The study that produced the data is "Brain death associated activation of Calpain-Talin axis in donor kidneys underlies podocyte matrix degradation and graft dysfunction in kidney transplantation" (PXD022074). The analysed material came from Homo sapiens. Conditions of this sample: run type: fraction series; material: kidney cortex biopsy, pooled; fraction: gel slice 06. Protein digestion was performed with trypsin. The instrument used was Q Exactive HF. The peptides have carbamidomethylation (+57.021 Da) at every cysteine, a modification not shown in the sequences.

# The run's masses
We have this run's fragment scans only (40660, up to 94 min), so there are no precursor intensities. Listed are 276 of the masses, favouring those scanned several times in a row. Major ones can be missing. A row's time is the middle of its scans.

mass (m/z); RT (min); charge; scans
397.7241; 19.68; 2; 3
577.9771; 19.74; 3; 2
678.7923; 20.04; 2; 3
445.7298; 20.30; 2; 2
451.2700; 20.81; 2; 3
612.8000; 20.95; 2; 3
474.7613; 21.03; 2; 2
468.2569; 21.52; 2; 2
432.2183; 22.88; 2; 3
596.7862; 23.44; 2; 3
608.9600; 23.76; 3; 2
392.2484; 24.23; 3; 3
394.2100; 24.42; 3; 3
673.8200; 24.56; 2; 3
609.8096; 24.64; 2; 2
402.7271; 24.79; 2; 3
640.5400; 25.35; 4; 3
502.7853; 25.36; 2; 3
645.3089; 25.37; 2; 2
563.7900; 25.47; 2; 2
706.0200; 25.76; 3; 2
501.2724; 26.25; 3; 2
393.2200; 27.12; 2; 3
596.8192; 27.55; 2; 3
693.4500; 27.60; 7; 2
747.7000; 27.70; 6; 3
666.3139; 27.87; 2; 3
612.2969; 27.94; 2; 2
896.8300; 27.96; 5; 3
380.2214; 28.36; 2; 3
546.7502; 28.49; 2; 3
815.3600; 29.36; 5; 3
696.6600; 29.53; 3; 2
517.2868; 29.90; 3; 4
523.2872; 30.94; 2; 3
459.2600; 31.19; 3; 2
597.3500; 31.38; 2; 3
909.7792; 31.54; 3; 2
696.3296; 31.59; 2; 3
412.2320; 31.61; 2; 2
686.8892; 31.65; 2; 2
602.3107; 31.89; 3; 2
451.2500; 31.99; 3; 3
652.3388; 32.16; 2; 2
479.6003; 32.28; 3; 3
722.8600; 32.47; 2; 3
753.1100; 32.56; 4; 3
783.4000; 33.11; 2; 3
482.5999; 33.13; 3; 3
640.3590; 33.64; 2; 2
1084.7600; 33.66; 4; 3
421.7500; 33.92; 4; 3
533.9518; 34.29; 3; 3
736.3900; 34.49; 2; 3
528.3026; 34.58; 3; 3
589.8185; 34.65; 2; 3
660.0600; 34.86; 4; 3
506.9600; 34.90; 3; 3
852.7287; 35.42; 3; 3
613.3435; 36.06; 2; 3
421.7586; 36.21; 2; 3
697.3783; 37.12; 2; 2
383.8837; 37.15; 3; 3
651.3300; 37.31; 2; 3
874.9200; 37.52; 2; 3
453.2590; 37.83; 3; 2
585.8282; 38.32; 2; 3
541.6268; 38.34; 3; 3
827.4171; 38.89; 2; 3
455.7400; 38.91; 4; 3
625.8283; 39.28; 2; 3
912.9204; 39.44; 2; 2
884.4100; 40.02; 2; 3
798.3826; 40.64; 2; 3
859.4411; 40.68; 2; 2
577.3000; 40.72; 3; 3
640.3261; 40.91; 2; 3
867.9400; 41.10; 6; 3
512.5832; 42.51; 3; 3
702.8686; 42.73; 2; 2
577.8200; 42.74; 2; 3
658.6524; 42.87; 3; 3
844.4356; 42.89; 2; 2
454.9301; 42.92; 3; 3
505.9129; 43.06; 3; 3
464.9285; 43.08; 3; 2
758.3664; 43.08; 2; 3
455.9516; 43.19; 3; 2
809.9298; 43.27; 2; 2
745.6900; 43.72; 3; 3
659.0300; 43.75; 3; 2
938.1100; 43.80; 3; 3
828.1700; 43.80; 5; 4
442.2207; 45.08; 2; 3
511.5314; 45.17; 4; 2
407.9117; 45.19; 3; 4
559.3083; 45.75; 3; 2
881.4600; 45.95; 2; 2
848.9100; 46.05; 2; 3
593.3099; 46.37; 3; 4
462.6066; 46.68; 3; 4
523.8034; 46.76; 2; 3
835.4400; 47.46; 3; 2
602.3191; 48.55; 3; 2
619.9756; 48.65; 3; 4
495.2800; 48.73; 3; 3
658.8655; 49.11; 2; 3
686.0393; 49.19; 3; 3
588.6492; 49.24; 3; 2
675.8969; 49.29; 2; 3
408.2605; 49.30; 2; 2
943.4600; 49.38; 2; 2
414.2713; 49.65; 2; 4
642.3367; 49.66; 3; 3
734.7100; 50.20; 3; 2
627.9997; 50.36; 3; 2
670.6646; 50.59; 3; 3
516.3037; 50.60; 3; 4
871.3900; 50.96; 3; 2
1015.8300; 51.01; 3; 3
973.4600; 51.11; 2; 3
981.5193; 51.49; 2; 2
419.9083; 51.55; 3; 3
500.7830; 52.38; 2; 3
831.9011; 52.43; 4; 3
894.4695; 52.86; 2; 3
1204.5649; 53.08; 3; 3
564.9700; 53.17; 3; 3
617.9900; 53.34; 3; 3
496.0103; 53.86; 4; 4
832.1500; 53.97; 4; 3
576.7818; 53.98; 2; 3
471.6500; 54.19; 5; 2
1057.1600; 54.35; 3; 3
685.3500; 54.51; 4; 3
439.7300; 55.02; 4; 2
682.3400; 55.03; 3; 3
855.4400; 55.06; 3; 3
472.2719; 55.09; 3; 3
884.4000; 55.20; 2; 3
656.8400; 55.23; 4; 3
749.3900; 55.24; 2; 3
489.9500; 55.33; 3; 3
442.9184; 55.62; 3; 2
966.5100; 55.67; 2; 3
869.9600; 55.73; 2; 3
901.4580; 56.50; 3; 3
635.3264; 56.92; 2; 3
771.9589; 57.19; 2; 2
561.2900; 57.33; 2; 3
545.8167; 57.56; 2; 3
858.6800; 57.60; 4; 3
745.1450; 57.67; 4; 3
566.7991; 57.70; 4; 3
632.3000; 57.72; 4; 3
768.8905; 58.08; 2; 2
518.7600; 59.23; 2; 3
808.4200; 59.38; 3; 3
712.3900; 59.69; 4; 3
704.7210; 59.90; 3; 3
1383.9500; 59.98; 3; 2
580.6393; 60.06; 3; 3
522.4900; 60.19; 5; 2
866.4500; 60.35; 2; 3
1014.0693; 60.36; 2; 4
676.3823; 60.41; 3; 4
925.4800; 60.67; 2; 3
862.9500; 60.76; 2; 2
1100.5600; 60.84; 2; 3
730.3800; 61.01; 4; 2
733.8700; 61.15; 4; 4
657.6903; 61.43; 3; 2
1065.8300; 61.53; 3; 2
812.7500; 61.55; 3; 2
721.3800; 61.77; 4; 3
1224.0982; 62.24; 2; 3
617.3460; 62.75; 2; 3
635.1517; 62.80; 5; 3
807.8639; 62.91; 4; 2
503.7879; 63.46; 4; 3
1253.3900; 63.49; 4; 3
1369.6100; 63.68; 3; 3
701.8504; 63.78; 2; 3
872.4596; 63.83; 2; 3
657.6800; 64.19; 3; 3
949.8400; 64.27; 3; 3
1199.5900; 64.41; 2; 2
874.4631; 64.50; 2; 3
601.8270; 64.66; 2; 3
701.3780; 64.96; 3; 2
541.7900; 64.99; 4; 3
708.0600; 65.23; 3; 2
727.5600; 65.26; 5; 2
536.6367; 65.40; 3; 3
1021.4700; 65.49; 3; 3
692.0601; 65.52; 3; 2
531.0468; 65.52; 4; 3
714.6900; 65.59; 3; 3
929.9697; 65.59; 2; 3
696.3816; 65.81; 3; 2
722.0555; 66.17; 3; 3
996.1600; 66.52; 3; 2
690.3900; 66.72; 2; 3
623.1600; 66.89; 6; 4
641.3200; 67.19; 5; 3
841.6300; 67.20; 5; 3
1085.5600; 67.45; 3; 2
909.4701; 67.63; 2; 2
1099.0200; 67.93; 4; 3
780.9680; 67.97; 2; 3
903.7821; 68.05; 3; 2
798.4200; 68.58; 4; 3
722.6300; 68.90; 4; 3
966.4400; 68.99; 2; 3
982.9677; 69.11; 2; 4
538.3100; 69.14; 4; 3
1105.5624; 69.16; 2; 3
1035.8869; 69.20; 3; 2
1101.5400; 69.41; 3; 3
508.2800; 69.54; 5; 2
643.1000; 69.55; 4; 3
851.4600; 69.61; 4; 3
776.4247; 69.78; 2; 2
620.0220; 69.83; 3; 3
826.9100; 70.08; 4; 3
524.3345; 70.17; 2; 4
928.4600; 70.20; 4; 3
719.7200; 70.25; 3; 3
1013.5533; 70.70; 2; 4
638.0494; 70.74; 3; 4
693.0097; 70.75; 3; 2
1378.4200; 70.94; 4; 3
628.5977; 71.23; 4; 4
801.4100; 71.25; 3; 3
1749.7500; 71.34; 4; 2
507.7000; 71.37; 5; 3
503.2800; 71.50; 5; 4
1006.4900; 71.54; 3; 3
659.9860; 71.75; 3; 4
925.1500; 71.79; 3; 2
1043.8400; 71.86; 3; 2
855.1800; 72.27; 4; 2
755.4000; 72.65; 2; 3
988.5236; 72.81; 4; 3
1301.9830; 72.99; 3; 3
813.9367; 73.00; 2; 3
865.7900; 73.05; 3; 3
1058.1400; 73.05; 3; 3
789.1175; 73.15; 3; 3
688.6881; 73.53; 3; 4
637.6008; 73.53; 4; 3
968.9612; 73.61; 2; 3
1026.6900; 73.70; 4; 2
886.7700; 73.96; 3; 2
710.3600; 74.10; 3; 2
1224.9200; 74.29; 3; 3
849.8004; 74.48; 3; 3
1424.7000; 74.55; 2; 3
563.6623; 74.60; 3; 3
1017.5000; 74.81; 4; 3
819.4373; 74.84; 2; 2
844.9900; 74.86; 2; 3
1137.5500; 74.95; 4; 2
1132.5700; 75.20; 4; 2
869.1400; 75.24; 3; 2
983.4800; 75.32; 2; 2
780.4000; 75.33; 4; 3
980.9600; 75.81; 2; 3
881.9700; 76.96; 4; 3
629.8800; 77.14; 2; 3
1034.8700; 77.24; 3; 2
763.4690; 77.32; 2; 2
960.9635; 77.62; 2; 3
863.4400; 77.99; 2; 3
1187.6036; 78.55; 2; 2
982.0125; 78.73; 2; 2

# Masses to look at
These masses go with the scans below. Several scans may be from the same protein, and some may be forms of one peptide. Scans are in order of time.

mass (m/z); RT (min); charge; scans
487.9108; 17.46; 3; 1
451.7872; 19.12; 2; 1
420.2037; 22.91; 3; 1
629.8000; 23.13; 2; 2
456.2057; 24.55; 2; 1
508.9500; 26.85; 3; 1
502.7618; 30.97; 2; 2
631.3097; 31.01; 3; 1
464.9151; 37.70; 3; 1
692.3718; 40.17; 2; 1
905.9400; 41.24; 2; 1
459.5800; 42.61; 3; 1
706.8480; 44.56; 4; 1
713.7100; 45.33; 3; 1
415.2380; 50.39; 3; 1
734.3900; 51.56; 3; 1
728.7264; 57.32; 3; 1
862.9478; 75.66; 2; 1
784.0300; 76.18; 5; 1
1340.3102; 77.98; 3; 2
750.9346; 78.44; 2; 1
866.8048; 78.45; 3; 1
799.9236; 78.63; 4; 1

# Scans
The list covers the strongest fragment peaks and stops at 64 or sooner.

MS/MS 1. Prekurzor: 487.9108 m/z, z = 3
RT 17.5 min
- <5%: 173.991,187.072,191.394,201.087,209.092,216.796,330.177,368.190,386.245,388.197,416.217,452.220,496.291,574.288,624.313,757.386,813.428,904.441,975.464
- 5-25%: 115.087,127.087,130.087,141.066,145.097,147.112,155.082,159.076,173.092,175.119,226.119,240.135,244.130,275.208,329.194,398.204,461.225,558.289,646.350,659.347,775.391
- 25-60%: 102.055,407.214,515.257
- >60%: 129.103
Interpretation: ADKTAAEENQEKK (very strong)
Identified fragments: Imm-E at 102.055 | y1-H2O at 129.103 | y1-NH3 at 130.087 | y1 at 147.112 | a2 at 159.076 | b2 at 187.072 | b5^2+ at 244.130 | y2 at 275.208 | y3-H2O at 386.245 | y6^2+ at 388.197 | b4-H2O at 398.204 | b4 at 416.217 | b6 at 558.289 | y10^2+ at 574.288 | y5 at 646.350 | y6-H2O at 757.386 | y6 at 775.391 | y7 at 904.441 | y8 at 975.464

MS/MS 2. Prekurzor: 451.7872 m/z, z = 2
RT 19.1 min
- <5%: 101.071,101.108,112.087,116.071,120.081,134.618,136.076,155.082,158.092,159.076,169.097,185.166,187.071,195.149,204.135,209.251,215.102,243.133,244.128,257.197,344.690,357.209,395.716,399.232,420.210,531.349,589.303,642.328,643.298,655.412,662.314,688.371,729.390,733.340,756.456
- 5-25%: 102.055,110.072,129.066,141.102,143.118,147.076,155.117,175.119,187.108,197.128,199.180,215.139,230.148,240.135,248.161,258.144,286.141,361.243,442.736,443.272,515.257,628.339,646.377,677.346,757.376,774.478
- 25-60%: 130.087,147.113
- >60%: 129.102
Interpretation: KKDAVLTK (very strong)
Identified fragments: a1 at 101.108 | y1-H2O at 129.102 | y1-NH3 at 130.087 | y1 at 147.113 | y2-H2O at 230.148 | y2 at 248.161 | b2 at 257.197 | int(DAV) at 286.141 | y3 at 361.243 | p-NH3^2+ at 443.272 | y5 at 531.349 | y6 at 646.377 | b6 at 655.412 | b7 at 756.456 | y7 at 774.478

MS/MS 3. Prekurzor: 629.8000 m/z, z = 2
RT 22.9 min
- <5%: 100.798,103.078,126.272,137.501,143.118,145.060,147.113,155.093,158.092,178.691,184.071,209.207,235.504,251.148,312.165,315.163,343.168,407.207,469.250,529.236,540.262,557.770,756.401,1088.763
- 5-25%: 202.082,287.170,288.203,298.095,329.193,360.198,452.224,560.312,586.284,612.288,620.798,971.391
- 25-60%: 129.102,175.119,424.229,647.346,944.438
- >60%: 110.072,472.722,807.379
Interpretation: SGGLHCSSNAIR (very strong)
Identified fragments: Imm-H at 110.072 | b2 at 145.060 | y1-NH3 at 158.092 | y1 at 175.119 | b3-H2O at 184.071 | b3 at 202.082 | int(LH) at 251.148 | a4 at 287.170 | y2 at 288.203 | int(HC) at 298.095 | b4 at 315.163 | a5 at 424.229 | b5 at 452.224 | y8^2+ at 472.722 | y10^2+ at 557.770 | y5 at 560.312 | y11^2+ at 586.284 | p-H2O^2+ at 620.798 | y6 at 647.346 | y7 at 807.379 | y8 at 944.438 | b10 at 971.391

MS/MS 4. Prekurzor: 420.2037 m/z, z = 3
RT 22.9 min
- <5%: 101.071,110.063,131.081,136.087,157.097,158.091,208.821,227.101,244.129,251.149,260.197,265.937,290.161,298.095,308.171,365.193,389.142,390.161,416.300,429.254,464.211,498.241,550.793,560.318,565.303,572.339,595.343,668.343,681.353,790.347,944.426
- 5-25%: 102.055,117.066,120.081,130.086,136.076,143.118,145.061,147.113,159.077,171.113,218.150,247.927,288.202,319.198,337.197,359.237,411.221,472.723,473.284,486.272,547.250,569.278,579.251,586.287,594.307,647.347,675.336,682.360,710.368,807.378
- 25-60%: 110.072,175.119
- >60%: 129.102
Same neutral mass as scan 3, at another charge and at about the same time. The peaks in common include that scan's y1, y2, y5, y6, y7, y8, y8^2+ and y11^2+.
Interpretation: SGGLHCSSNAIR (very strong)
Identified fragments: Imm-H at 110.072 | a2 at 117.066 | b2 at 145.061 | y1-NH3 at 158.091 | y1 at 175.119 | y2 at 288.202 | int(GLH) at 308.171 | y3 at 359.237 | int(GGLH) at 365.193 | y8-NH3^2+ at 464.211 | y8^2+ at 472.723 | y4 at 473.284 | y5 at 560.318 | y11^2+ at 586.287 | y6 at 647.347 | y7-NH3 at 790.347 | y7 at 807.378 | y8 at 944.426

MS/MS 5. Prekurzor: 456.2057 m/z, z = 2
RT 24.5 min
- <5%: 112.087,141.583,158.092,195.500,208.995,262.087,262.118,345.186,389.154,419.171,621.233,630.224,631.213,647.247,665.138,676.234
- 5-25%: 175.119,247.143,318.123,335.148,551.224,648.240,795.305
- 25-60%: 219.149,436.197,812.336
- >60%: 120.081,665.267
Interpretation: VFNDTCR (very strong)
Identified fragments: Imm-R-NH3 at 112.087 | Imm-F at 120.081 | y1-NH3 at 158.092 | y1 at 175.119 | a2 at 219.149 | b2 at 247.143 | int(TC) at 262.087 | int(FN) at 262.118 | y2-NH3 at 318.123 | y2 at 335.148 | y3-NH3 at 419.171 | y3 at 436.197 | y4 at 551.224 | y5-NH3 at 648.240 | y5 at 665.267 | y6-NH3 at 795.305 | y6 at 812.336

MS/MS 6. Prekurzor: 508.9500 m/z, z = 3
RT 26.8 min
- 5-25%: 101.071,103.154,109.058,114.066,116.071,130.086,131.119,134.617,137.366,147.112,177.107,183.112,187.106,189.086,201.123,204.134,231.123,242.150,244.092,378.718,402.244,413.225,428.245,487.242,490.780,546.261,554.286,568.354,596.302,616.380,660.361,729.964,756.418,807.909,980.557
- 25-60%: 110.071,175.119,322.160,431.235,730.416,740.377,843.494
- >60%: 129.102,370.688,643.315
Interpretation: TSNNKHLNTINIR (strong)
Identified fragments: Imm-H at 110.071 | y1 at 175.119 | b2 at 189.086 | y3 at 402.244 | y8^2+ at 490.780 | y5 at 616.380 | y11-NH3^2+ at 660.361 | y6 at 730.416 | y7 at 843.494 | y8 at 980.557

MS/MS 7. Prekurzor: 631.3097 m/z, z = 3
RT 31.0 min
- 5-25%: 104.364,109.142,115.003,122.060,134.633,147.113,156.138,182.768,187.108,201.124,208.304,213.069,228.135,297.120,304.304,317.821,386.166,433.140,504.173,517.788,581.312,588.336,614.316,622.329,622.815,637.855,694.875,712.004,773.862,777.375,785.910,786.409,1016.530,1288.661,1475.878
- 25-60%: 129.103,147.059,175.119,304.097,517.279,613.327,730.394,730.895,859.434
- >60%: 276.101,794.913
Interpretation: [Carbamyl]-MEEANIQPNRVTYQR (strong)
Identified fragments: a1 at 147.059 | y1 at 175.119 | int(VT) at 201.124 | int(NI) at 228.135 | a2 at 276.101 | b2 at 304.097 | b3 at 433.140 | b4 at 504.173 | y8^2+ at 517.279 | y9^2+ at 581.312 | y10^2+ at 637.855 | y11^2+ at 694.875 | y12^2+ at 730.394 | y12^2+ isotope at 730.895 | y13-H2O^2+ at 785.910 | y13-NH3^2+ at 786.409 | y13^2+ at 794.913 | y14^2+ at 859.434 | y8-NH3 at 1016.530

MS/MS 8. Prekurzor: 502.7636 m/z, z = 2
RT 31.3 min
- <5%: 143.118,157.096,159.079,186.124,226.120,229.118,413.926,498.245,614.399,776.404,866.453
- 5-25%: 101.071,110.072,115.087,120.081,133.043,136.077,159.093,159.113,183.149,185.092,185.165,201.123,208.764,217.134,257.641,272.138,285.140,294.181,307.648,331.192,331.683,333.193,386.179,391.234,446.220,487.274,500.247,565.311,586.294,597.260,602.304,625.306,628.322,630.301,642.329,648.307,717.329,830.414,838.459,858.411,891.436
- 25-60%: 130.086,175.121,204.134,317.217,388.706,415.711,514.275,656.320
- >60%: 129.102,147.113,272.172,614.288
Interpretation: LDDRNPFK (very strong)
Identified fragments: Imm-F at 120.081 | y1-H2O at 129.102 | y1-NH3 at 130.086 | y1 at 147.113 | a2 at 201.123 | b2 at 229.118 | y2 at 294.181 | b5^2+ at 307.648 | y5^2+ at 331.192 | int(DRN) at 386.179 | y6^2+ at 388.706 | y3 at 391.234 | y7^2+ at 446.220 | b4 at 500.247 | a5 at 586.294 | b5-NH3 at 597.260 | b5 at 614.288 | y6 at 776.404 | a7 at 830.414 | b7 at 858.411 | y7 at 891.436

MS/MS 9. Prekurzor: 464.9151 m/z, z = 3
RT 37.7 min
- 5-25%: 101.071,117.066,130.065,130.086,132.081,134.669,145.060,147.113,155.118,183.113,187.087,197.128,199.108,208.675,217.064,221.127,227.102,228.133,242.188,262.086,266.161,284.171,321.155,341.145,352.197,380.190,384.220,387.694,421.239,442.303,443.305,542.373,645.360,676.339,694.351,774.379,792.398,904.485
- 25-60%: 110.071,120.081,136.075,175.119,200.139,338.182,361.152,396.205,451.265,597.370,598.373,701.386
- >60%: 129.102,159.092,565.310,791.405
Interpretation: M[Oxidation]NVKIPENIYR (very strong)
Identified fragments: Imm-Y at 136.075 | y1 at 175.119 | int(PE-CO) at 199.108 | int(NI-CO) at 200.139 | int(PE) at 227.102 | int(NI) at 228.133 | int(KI) at 242.188 | b2 at 262.086 | y2-NH3 at 321.155 | y2 at 338.182 | int(PEN) at 341.145 | b3 at 361.152 | y6-NH3^2+ at 387.694 | y6^2+ at 396.205 | y3 at 451.265 | y4 at 565.310 | y5-H2O at 676.339 | y5 at 694.351 | y6-NH3 at 774.379 | y6 at 791.405 | y7 at 904.485

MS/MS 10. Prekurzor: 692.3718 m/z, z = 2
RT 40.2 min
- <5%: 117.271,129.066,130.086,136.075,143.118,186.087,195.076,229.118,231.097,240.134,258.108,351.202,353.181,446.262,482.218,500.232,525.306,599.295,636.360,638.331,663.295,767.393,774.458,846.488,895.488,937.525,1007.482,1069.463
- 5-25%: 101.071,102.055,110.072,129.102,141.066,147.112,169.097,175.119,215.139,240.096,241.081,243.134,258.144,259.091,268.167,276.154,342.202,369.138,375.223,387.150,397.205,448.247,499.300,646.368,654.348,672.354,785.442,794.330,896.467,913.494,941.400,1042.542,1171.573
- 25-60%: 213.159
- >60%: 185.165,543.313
Interpretation: VIEEQLEPAVEK (very strong)
Identified fragments: Imm-Q at 101.071 | Imm-E at 102.055 | y1-H2O at 129.102 | y1-NH3 at 130.086 | y1 at 147.112 | int(PA) at 169.097 | a2 at 185.165 | b2 at 213.159 | int(IE-CO) at 215.139 | int(VE) at 229.118 | int(EE-CO) at 231.097 | int(EQ-H2O) at 240.096 | int(EE-H2O) at 241.081 | int(IE) at 243.134 | int(EQ) at 258.108 | y2-H2O at 258.144 | int(EE) at 259.091 | int(PAV) at 268.167 | y2 at 276.154 | b3 at 342.202 | int(EEQ-H2O) at 369.138 | y3 at 375.223 | int(EEQ) at 387.150 | int(EPAV) at 397.205 | y4 at 446.262 | y8-H2O^2+ at 448.247 | int(IEEQ) at 500.232 | y5-H2O at 525.306 | y5 at 543.313 | b5 at 599.295 | y6-H2O at 654.348 | y6 at 672.354 | y7 at 785.442 | y8-H2O at 895.488 | y8-NH3 at 896.467 | y8 at 913.494 | y9 at 1042.542 | y10 at 1171.573
Probably co-isolated: M[Oxidation]DNAYKFPNLR [z=2] - y1 at 175.119 | y4 at 499.300 | y5 at 646.368 | y6 at 774.458 | y7 at 937.525

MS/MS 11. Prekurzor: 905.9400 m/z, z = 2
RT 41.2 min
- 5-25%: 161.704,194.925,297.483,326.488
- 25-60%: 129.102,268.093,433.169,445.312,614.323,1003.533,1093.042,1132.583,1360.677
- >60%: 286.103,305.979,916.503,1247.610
Interpretation: DSTFLDESPSESAGLKK (strong)
Identified fragments: y1-H2O at 129.102 | b3-H2O at 286.103 | b4-H2O at 433.169 | y4 at 445.312 | y9 at 916.503 | y10 at 1003.533 | y11 at 1132.583 | y12 at 1247.610 | y13 at 1360.677

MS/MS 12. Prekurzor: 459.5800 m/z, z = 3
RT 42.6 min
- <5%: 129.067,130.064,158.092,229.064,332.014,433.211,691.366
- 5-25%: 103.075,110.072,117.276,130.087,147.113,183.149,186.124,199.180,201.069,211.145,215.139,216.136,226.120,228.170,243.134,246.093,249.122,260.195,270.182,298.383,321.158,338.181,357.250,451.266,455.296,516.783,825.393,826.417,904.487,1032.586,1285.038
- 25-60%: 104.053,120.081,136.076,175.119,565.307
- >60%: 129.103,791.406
Compared with scan 9, this peptide measures about 16.01 Da lighter. Recurring here: scan 9's y1, y2, y3, y4, y6 and y7.
Interpretation: MNVKIPENIYR (strong)
Identified fragments: Imm-M at 104.053 | Imm-Y at 136.076 | y1-NH3 at 158.092 | y1 at 175.119 | int(IP-CO) at 183.149 | int(IP) at 211.145 | int(VK) at 228.170 | b2-NH3 at 229.064 | b2 at 246.093 | y2-NH3 at 321.158 | y2 at 338.181 | y3 at 451.266 | int(NVKI) at 455.296 | y4 at 565.307 | y6 at 791.406 | y7 at 904.487 | y8 at 1032.586

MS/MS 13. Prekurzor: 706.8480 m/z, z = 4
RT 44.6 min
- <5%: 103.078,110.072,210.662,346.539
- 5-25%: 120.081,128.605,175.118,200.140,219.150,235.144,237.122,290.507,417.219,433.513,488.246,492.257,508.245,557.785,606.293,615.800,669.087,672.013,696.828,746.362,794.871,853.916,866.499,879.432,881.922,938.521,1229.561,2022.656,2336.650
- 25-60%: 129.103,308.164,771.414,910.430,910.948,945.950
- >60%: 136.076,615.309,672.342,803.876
Interpretation: TYTIRNEHVDYVDVGGAYVGPTQNR (very strong)
Identified fragments: Imm-H at 110.072 | Imm-Y at 136.076 | y1 at 175.118 | a2 at 237.122 | y5^2+ at 308.164 | y3 at 417.219 | b8^2+ at 508.245 | b9^2+ at 557.785 | b10-H2O^2+ at 606.293 | y6 at 672.342 | b11^2+ at 696.828 | b12^2+ at 746.362 | y7 at 771.414 | b13-H2O^2+ at 794.871 | b13^2+ at 803.876 | b15^2+ at 881.922 | b16^2+ at 910.430 | b17^2+ at 945.950

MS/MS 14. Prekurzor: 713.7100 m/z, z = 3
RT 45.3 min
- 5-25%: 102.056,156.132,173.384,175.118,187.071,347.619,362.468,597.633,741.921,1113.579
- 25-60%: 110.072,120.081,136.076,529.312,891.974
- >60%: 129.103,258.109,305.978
Interpretation: ADAVWNKIQEENVIPREK (strong)
Identified fragments: Imm-E at 102.056 | y1-H2O at 129.103 | b2 at 187.071 | b3 at 258.109 | y4 at 529.312 | y12^2+ at 741.921 | y14^2+ at 891.974 | y9 at 1113.579

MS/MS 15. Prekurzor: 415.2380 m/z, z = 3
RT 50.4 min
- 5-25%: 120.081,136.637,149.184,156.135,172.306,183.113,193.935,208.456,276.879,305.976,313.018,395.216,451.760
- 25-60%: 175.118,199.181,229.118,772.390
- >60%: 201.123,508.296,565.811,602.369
Interpretation: LDLISELRER (very strong)
Identified fragments: y1 at 175.118 | a2 at 201.123 | b2 at 229.118 | y6^2+ at 395.216 | y7^2+ at 451.760 | y8^2+ at 508.296 | y9^2+ at 565.811 | y6-NH3 at 772.390

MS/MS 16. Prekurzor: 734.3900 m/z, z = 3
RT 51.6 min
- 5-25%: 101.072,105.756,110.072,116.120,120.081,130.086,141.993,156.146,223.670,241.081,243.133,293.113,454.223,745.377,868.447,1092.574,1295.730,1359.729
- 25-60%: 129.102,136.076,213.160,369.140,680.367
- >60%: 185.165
Interpretation: VIEEQLEPAVEKISIM[Oxidation]AER picked at isotope +1 (weak)
Identified fragments: Imm-Q at 101.072 | a2 at 185.165 | b2 at 213.160 | y12^2+ at 680.367 | y9 at 1092.574 | y12-CH4SO at 1295.730 | y12 at 1359.729

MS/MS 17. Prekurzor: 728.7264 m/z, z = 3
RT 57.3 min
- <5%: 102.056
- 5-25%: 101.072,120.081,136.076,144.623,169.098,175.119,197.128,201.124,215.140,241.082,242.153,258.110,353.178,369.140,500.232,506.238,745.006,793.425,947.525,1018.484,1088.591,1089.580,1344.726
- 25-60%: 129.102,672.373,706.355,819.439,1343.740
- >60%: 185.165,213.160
Relative to scan 10, this peptide measures about 800.43 Da heavier. Shared peaks include that scan's b2. Moved by the same mass: that scan's y1 to 947.525 (y8 here), y5 to 1343.740 (y12 here).
Interpretation: VIEEQLEPAVEKISIMAER (strong)
Identified fragments: Imm-Q at 101.072 | Imm-E at 102.056 | int(PA) at 169.098 | y1 at 175.119 | a2 at 185.165 | int(IS) at 201.124 | b2 at 213.160 | int(EQ) at 258.110 | int(IEEQ) at 500.232 | y4 at 506.238 | y12^2+ at 672.373 | y6 at 706.355 | y14^2+ at 793.425 | y7 at 819.439 | y8 at 947.525 | y12 at 1343.740

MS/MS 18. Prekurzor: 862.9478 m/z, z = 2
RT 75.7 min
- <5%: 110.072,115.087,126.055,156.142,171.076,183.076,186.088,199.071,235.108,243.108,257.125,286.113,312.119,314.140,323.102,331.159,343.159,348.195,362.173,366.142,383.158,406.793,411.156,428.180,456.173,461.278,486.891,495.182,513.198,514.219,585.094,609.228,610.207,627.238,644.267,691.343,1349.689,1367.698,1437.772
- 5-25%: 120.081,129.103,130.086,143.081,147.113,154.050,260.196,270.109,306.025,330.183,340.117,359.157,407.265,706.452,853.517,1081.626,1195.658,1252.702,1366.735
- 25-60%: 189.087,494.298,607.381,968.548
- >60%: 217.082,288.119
Interpretation: SEAANGNLDFVLSFLK (very strong)
Identified fragments: int(AA-CO) at 115.087 | Imm-F at 120.081 | y1-H2O at 129.103 | y1-NH3 at 130.086 | int(AA) at 143.081 | y1 at 147.113 | int(AN) at 186.088 | a2 at 189.087 | b2-H2O at 199.071 | b2 at 217.082 | int(SF) at 235.108 | int(ANG) at 243.108 | int(AAN) at 257.125 | y2 at 260.196 | b3-H2O at 270.109 | int(NGN) at 286.113 | b3 at 288.119 | a4 at 331.159 | int(NLD) at 343.159 | b4 at 359.157 | int(DFV) at 362.173 | y3 at 407.265 | b5-NH3 at 456.173 | int(LSFL) at 461.278 | y4 at 494.298 | b6-NH3 at 513.198 | y5 at 607.381 | b7-NH3 at 627.238 | b7 at 644.267 | y6 at 706.452 | y7 at 853.517 | y8 at 968.548 | y9 at 1081.626 | y10 at 1195.658 | y11 at 1252.702 | y12 at 1366.735 | y13 at 1437.772

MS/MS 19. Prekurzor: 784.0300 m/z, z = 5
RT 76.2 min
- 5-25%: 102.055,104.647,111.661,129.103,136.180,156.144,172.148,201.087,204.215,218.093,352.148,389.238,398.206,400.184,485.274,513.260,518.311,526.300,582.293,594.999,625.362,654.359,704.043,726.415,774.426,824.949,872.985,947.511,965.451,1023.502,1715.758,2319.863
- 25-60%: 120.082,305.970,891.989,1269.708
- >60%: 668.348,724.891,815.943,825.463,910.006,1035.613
Interpretation: GEIETVKQLHEAIVTLGLAEPSTN[Deamidated]ISFPLVTVHLEK picked at isotope +2 (strong)
Identified fragments: Imm-E at 102.055 | Imm-F at 120.082 | y1-H2O at 129.103 | int(EA) at 201.087 | y3 at 389.238 | y9^2+ at 518.311 | y4 at 526.300 | y16^3+ at 594.999 | y5 at 625.362 | b12^2+ at 668.348 | b13^2+ at 724.891 | y6 at 726.415 | b14^2+ at 774.426 | b15-H2O^2+ at 815.943 | b15^2+ at 824.949 | b16-NH3^2+ at 872.985 | y16^2+ at 891.989 | b17^2+ at 910.006 | y17-H2O^2+ at 947.511 | y9 at 1035.613 | y11 at 1269.708

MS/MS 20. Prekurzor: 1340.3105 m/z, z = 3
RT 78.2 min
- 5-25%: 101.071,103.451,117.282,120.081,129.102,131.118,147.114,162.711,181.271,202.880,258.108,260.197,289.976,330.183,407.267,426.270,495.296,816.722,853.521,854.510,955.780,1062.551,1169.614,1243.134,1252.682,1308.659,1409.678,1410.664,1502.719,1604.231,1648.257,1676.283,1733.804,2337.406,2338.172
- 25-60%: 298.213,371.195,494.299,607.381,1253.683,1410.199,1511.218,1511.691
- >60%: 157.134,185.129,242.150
Compared with scan 18, the neutral mass is about 2294.03 Da heavier. Recurring here: scan 18's y1, y2, y3, y4, y5, y7 and y11.
Interpretation: AILQENGCLSDSDMFSQAGLRSEAAN[Deamidated]GNLDFVLSFLK (moderate) / AILQENGCLSDSDMFSQAGLRSEAANGN[Deamidated]LDFVLSFLK (very weak)
The doubt is over which residue is modified.
Identified fragments (first sequence): Imm-Q at 101.071 | Imm-F at 120.081 | y1-H2O at 129.102 | y1 at 147.114 | a2 at 157.134 | b2 at 185.129 | int(LQ) at 242.150 | int(QE) at 258.108 | y2 at 260.197 | b3 at 298.213 | int(LQE) at 371.195 | y3 at 407.267 | b4 at 426.270 | y4 at 494.299 | y5 at 607.381 | y7 at 853.521 | y22^2+ at 1169.614 | y23^2+ at 1243.134 | y11 at 1252.682 | y24^2+ at 1308.659 | y26^2+ at 1409.678 | b31-H2O^2+ at 1648.257 | y22 at 2338.172

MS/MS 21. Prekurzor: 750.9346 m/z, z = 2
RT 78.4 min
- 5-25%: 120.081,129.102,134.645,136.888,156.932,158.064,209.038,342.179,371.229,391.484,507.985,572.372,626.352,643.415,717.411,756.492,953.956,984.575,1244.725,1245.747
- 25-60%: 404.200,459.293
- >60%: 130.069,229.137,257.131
Interpretation: [Delta:H(2)C(2)]-MVFINNIALAQIK (strong)
Identified fragments: Imm-F at 120.081 | y1-H2O at 129.102 | a1 at 130.069 | b1 at 158.064 | a2 at 229.137 | b2 at 257.131 | int(INN) at 342.179 | y3-NH3 at 371.229 | b3 at 404.200 | y4 at 459.293 | y5 at 572.372 | y6 at 643.415 | y7 at 756.492 | y9 at 984.575 | y11 at 1244.725

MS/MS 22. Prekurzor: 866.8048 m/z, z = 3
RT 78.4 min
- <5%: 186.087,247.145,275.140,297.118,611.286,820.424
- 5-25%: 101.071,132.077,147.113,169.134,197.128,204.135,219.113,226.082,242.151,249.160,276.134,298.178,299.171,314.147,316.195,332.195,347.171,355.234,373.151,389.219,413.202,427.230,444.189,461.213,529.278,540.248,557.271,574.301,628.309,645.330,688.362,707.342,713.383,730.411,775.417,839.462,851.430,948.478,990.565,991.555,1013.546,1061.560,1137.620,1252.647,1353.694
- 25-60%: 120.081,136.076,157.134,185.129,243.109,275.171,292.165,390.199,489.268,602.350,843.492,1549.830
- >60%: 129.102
Interpretation: LANQFAIYKPVTDFFLQLVDAGK (very strong)
Identified fragments: Imm-Q at 101.071 | Imm-F at 120.081 | y1-H2O at 129.102 | Imm-Y at 136.076 | y1 at 147.113 | a2 at 157.134 | int(PV-CO) at 169.134 | b2 at 185.129 | int(AN) at 186.087 | int(PV) at 197.128 | y2 at 204.135 | int(FA) at 219.113 | int(LQ) at 242.151 | int(NQ) at 243.109 | y3 at 275.171 | int(QF) at 276.134 | int(YK) at 292.165 | int(PVT) at 298.178 | b3 at 299.171 | int(ANQ) at 314.147 | int(FAI) at 332.195 | int(QFA) at 347.171 | int(LQL) at 355.234 | int(YKP) at 389.219 | y4 at 390.199 | int(PVTD) at 413.202 | b4 at 427.230 | int(ANQF) at 461.213 | y5 at 489.268 | b5-NH3 at 557.271 | b5 at 574.301 | y6 at 602.350 | b6-NH3 at 628.309 | b6 at 645.330 | int(PVTDFF) at 707.342 | y7-NH3 at 713.383 | y7 at 730.411 | y14^2+ at 775.417 | y15^2+ at 839.462 | y8 at 843.492 | y9 at 990.565 | y10 at 1137.620 | y11 at 1252.647 | y12 at 1353.694 | y14 at 1549.830

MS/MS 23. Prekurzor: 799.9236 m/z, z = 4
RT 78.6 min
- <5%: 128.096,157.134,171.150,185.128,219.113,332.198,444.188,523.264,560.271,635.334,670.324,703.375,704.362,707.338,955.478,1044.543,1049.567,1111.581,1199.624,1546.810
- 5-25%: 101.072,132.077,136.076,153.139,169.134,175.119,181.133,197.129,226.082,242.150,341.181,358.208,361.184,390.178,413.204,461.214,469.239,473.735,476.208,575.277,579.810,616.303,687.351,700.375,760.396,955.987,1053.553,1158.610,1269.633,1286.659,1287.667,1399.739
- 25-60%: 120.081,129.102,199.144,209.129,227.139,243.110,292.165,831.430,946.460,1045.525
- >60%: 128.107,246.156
Interpretation: [Acetyl]-LANQFAIYKPVTDFFLQLVDAGKVDDAR (strong)
Identified fragments: Imm-Q at 101.072 | Imm-F at 120.081 | a1 at 128.107 | Imm-Y at 136.076 | int(AI-CO) at 157.134 | int(PV-CO) at 169.134 | y1 at 175.119 | int(AI) at 185.128 | int(PV) at 197.129 | a2 at 199.144 | b2-H2O at 209.129 | int(FA) at 219.113 | b2 at 227.139 | int(LQ) at 242.150 | int(NQ) at 243.110 | y2 at 246.156 | int(YK) at 292.165 | int(FAI) at 332.198 | b3 at 341.181 | y3 at 361.184 | int(NQF) at 390.178 | int(PVTD) at 413.204 | int(ANQF) at 461.214 | b4 at 469.239 | y9^2+ at 473.735 | y4 at 476.208 | y10^2+ at 523.264 | int(PVTDF) at 560.271 | y5 at 575.277 | y11^2+ at 579.810 | b5 at 616.303 | y12-NH3^2+ at 635.334 | b6-NH3 at 670.324 | b6 at 687.351 | y13^2+ at 700.375 | y6 at 703.375 | int(PVTDFF) at 707.338 | y7 at 760.396 | y8 at 831.430 | y9 at 946.460 | y17^2+ at 955.478 | y19-H2O^2+ at 1044.543 | y10 at 1045.525 | y19^2+ at 1053.553 | y11 at 1158.610 | y12-NH3 at 1269.633 | y12 at 1286.659 | y12 isotope at 1287.667 | y13 at 1399.739 | y14 at 1546.810

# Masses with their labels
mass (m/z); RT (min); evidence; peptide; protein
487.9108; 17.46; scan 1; ADKTAAEENQEKK; WASHC4
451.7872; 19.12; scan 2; KKDAVLTK; RNF40 (or a close relative)
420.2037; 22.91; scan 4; SGGLHCSSNAIR; WASHC4
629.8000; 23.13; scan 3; SGGLHCSSNAIR; WASHC4
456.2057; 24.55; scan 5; VFNDTCR; LRPPRC
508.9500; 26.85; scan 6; TSNNKHLNTINIR; WASHC4
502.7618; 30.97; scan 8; LDDRNPFK; WASHC4
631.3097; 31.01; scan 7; [Carbamyl]-MEEANIQPNRVTYQR; LRPPRC
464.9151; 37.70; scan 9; M[Oxidation]NVKIPENIYR; LRPPRC
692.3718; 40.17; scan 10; VIEEQLEPAVEK; LRPPRC
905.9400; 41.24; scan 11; DSTFLDESPSESAGLKK; SLC36A2
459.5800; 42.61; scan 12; MNVKIPENIYR; LRPPRC
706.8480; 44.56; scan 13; TYTIRNEHVDYVDVGGAYVGPTQNR; MAOA
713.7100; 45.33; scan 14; ADAVWNKIQEENVIPREK; LRPPRC
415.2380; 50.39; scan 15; LDLISELRER; WASHC4
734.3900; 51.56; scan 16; VIEEQLEPAVEKISIM[Oxidation]AER picked at isotope +1 (uncertain); LRPPRC, if the peptide is right
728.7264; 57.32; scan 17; VIEEQLEPAVEKISIMAER; LRPPRC
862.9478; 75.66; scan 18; SEAANGNLDFVLSFLK; LRPPRC
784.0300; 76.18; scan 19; GEIETVKQLHEAIVTLGLAEPSTN[Deamidated]ISFPLVTVHLEK picked at isotope +2; LRPPRC
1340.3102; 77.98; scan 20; AILQENGCLSDSDMFSQAGLRSEAAN[Deamidated]GNLDFVLSFLK (site uncertain); LRPPRC
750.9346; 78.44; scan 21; [Delta:H(2)C(2)]-MVFINNIALAQIK; LRPPRC
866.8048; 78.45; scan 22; LANQFAIYKPVTDFFLQLVDAGK; LRPPRC
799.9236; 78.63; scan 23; [Acetyl]-LANQFAIYKPVTDFFLQLVDAGKVDDAR; LRPPRC

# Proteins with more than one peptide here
- Scans 1, 3, 4, 6, 8 and 15: 5 peptides of WASH complex subunit 4 (WASHC4, Q2M389). These scans cover residues 587-596, 694-701, 809-821, 931-942 and 1136-1148 of its 1173 residues.
- Scans 5, 7, 9, 10, 12, 14, 17, 18, 19, 20, 21, 22 and 23: 12 peptides of Leucine-rich PPR motif-containing protein, mitochondrial (LRPPRC, P42704). These scans cover residues 108-114, 188-202, 493-529, 614-624, 800-835, 974-991, 1177-1189 and 1225-1271 of its 1394 residues. Scan 16 may belong here too.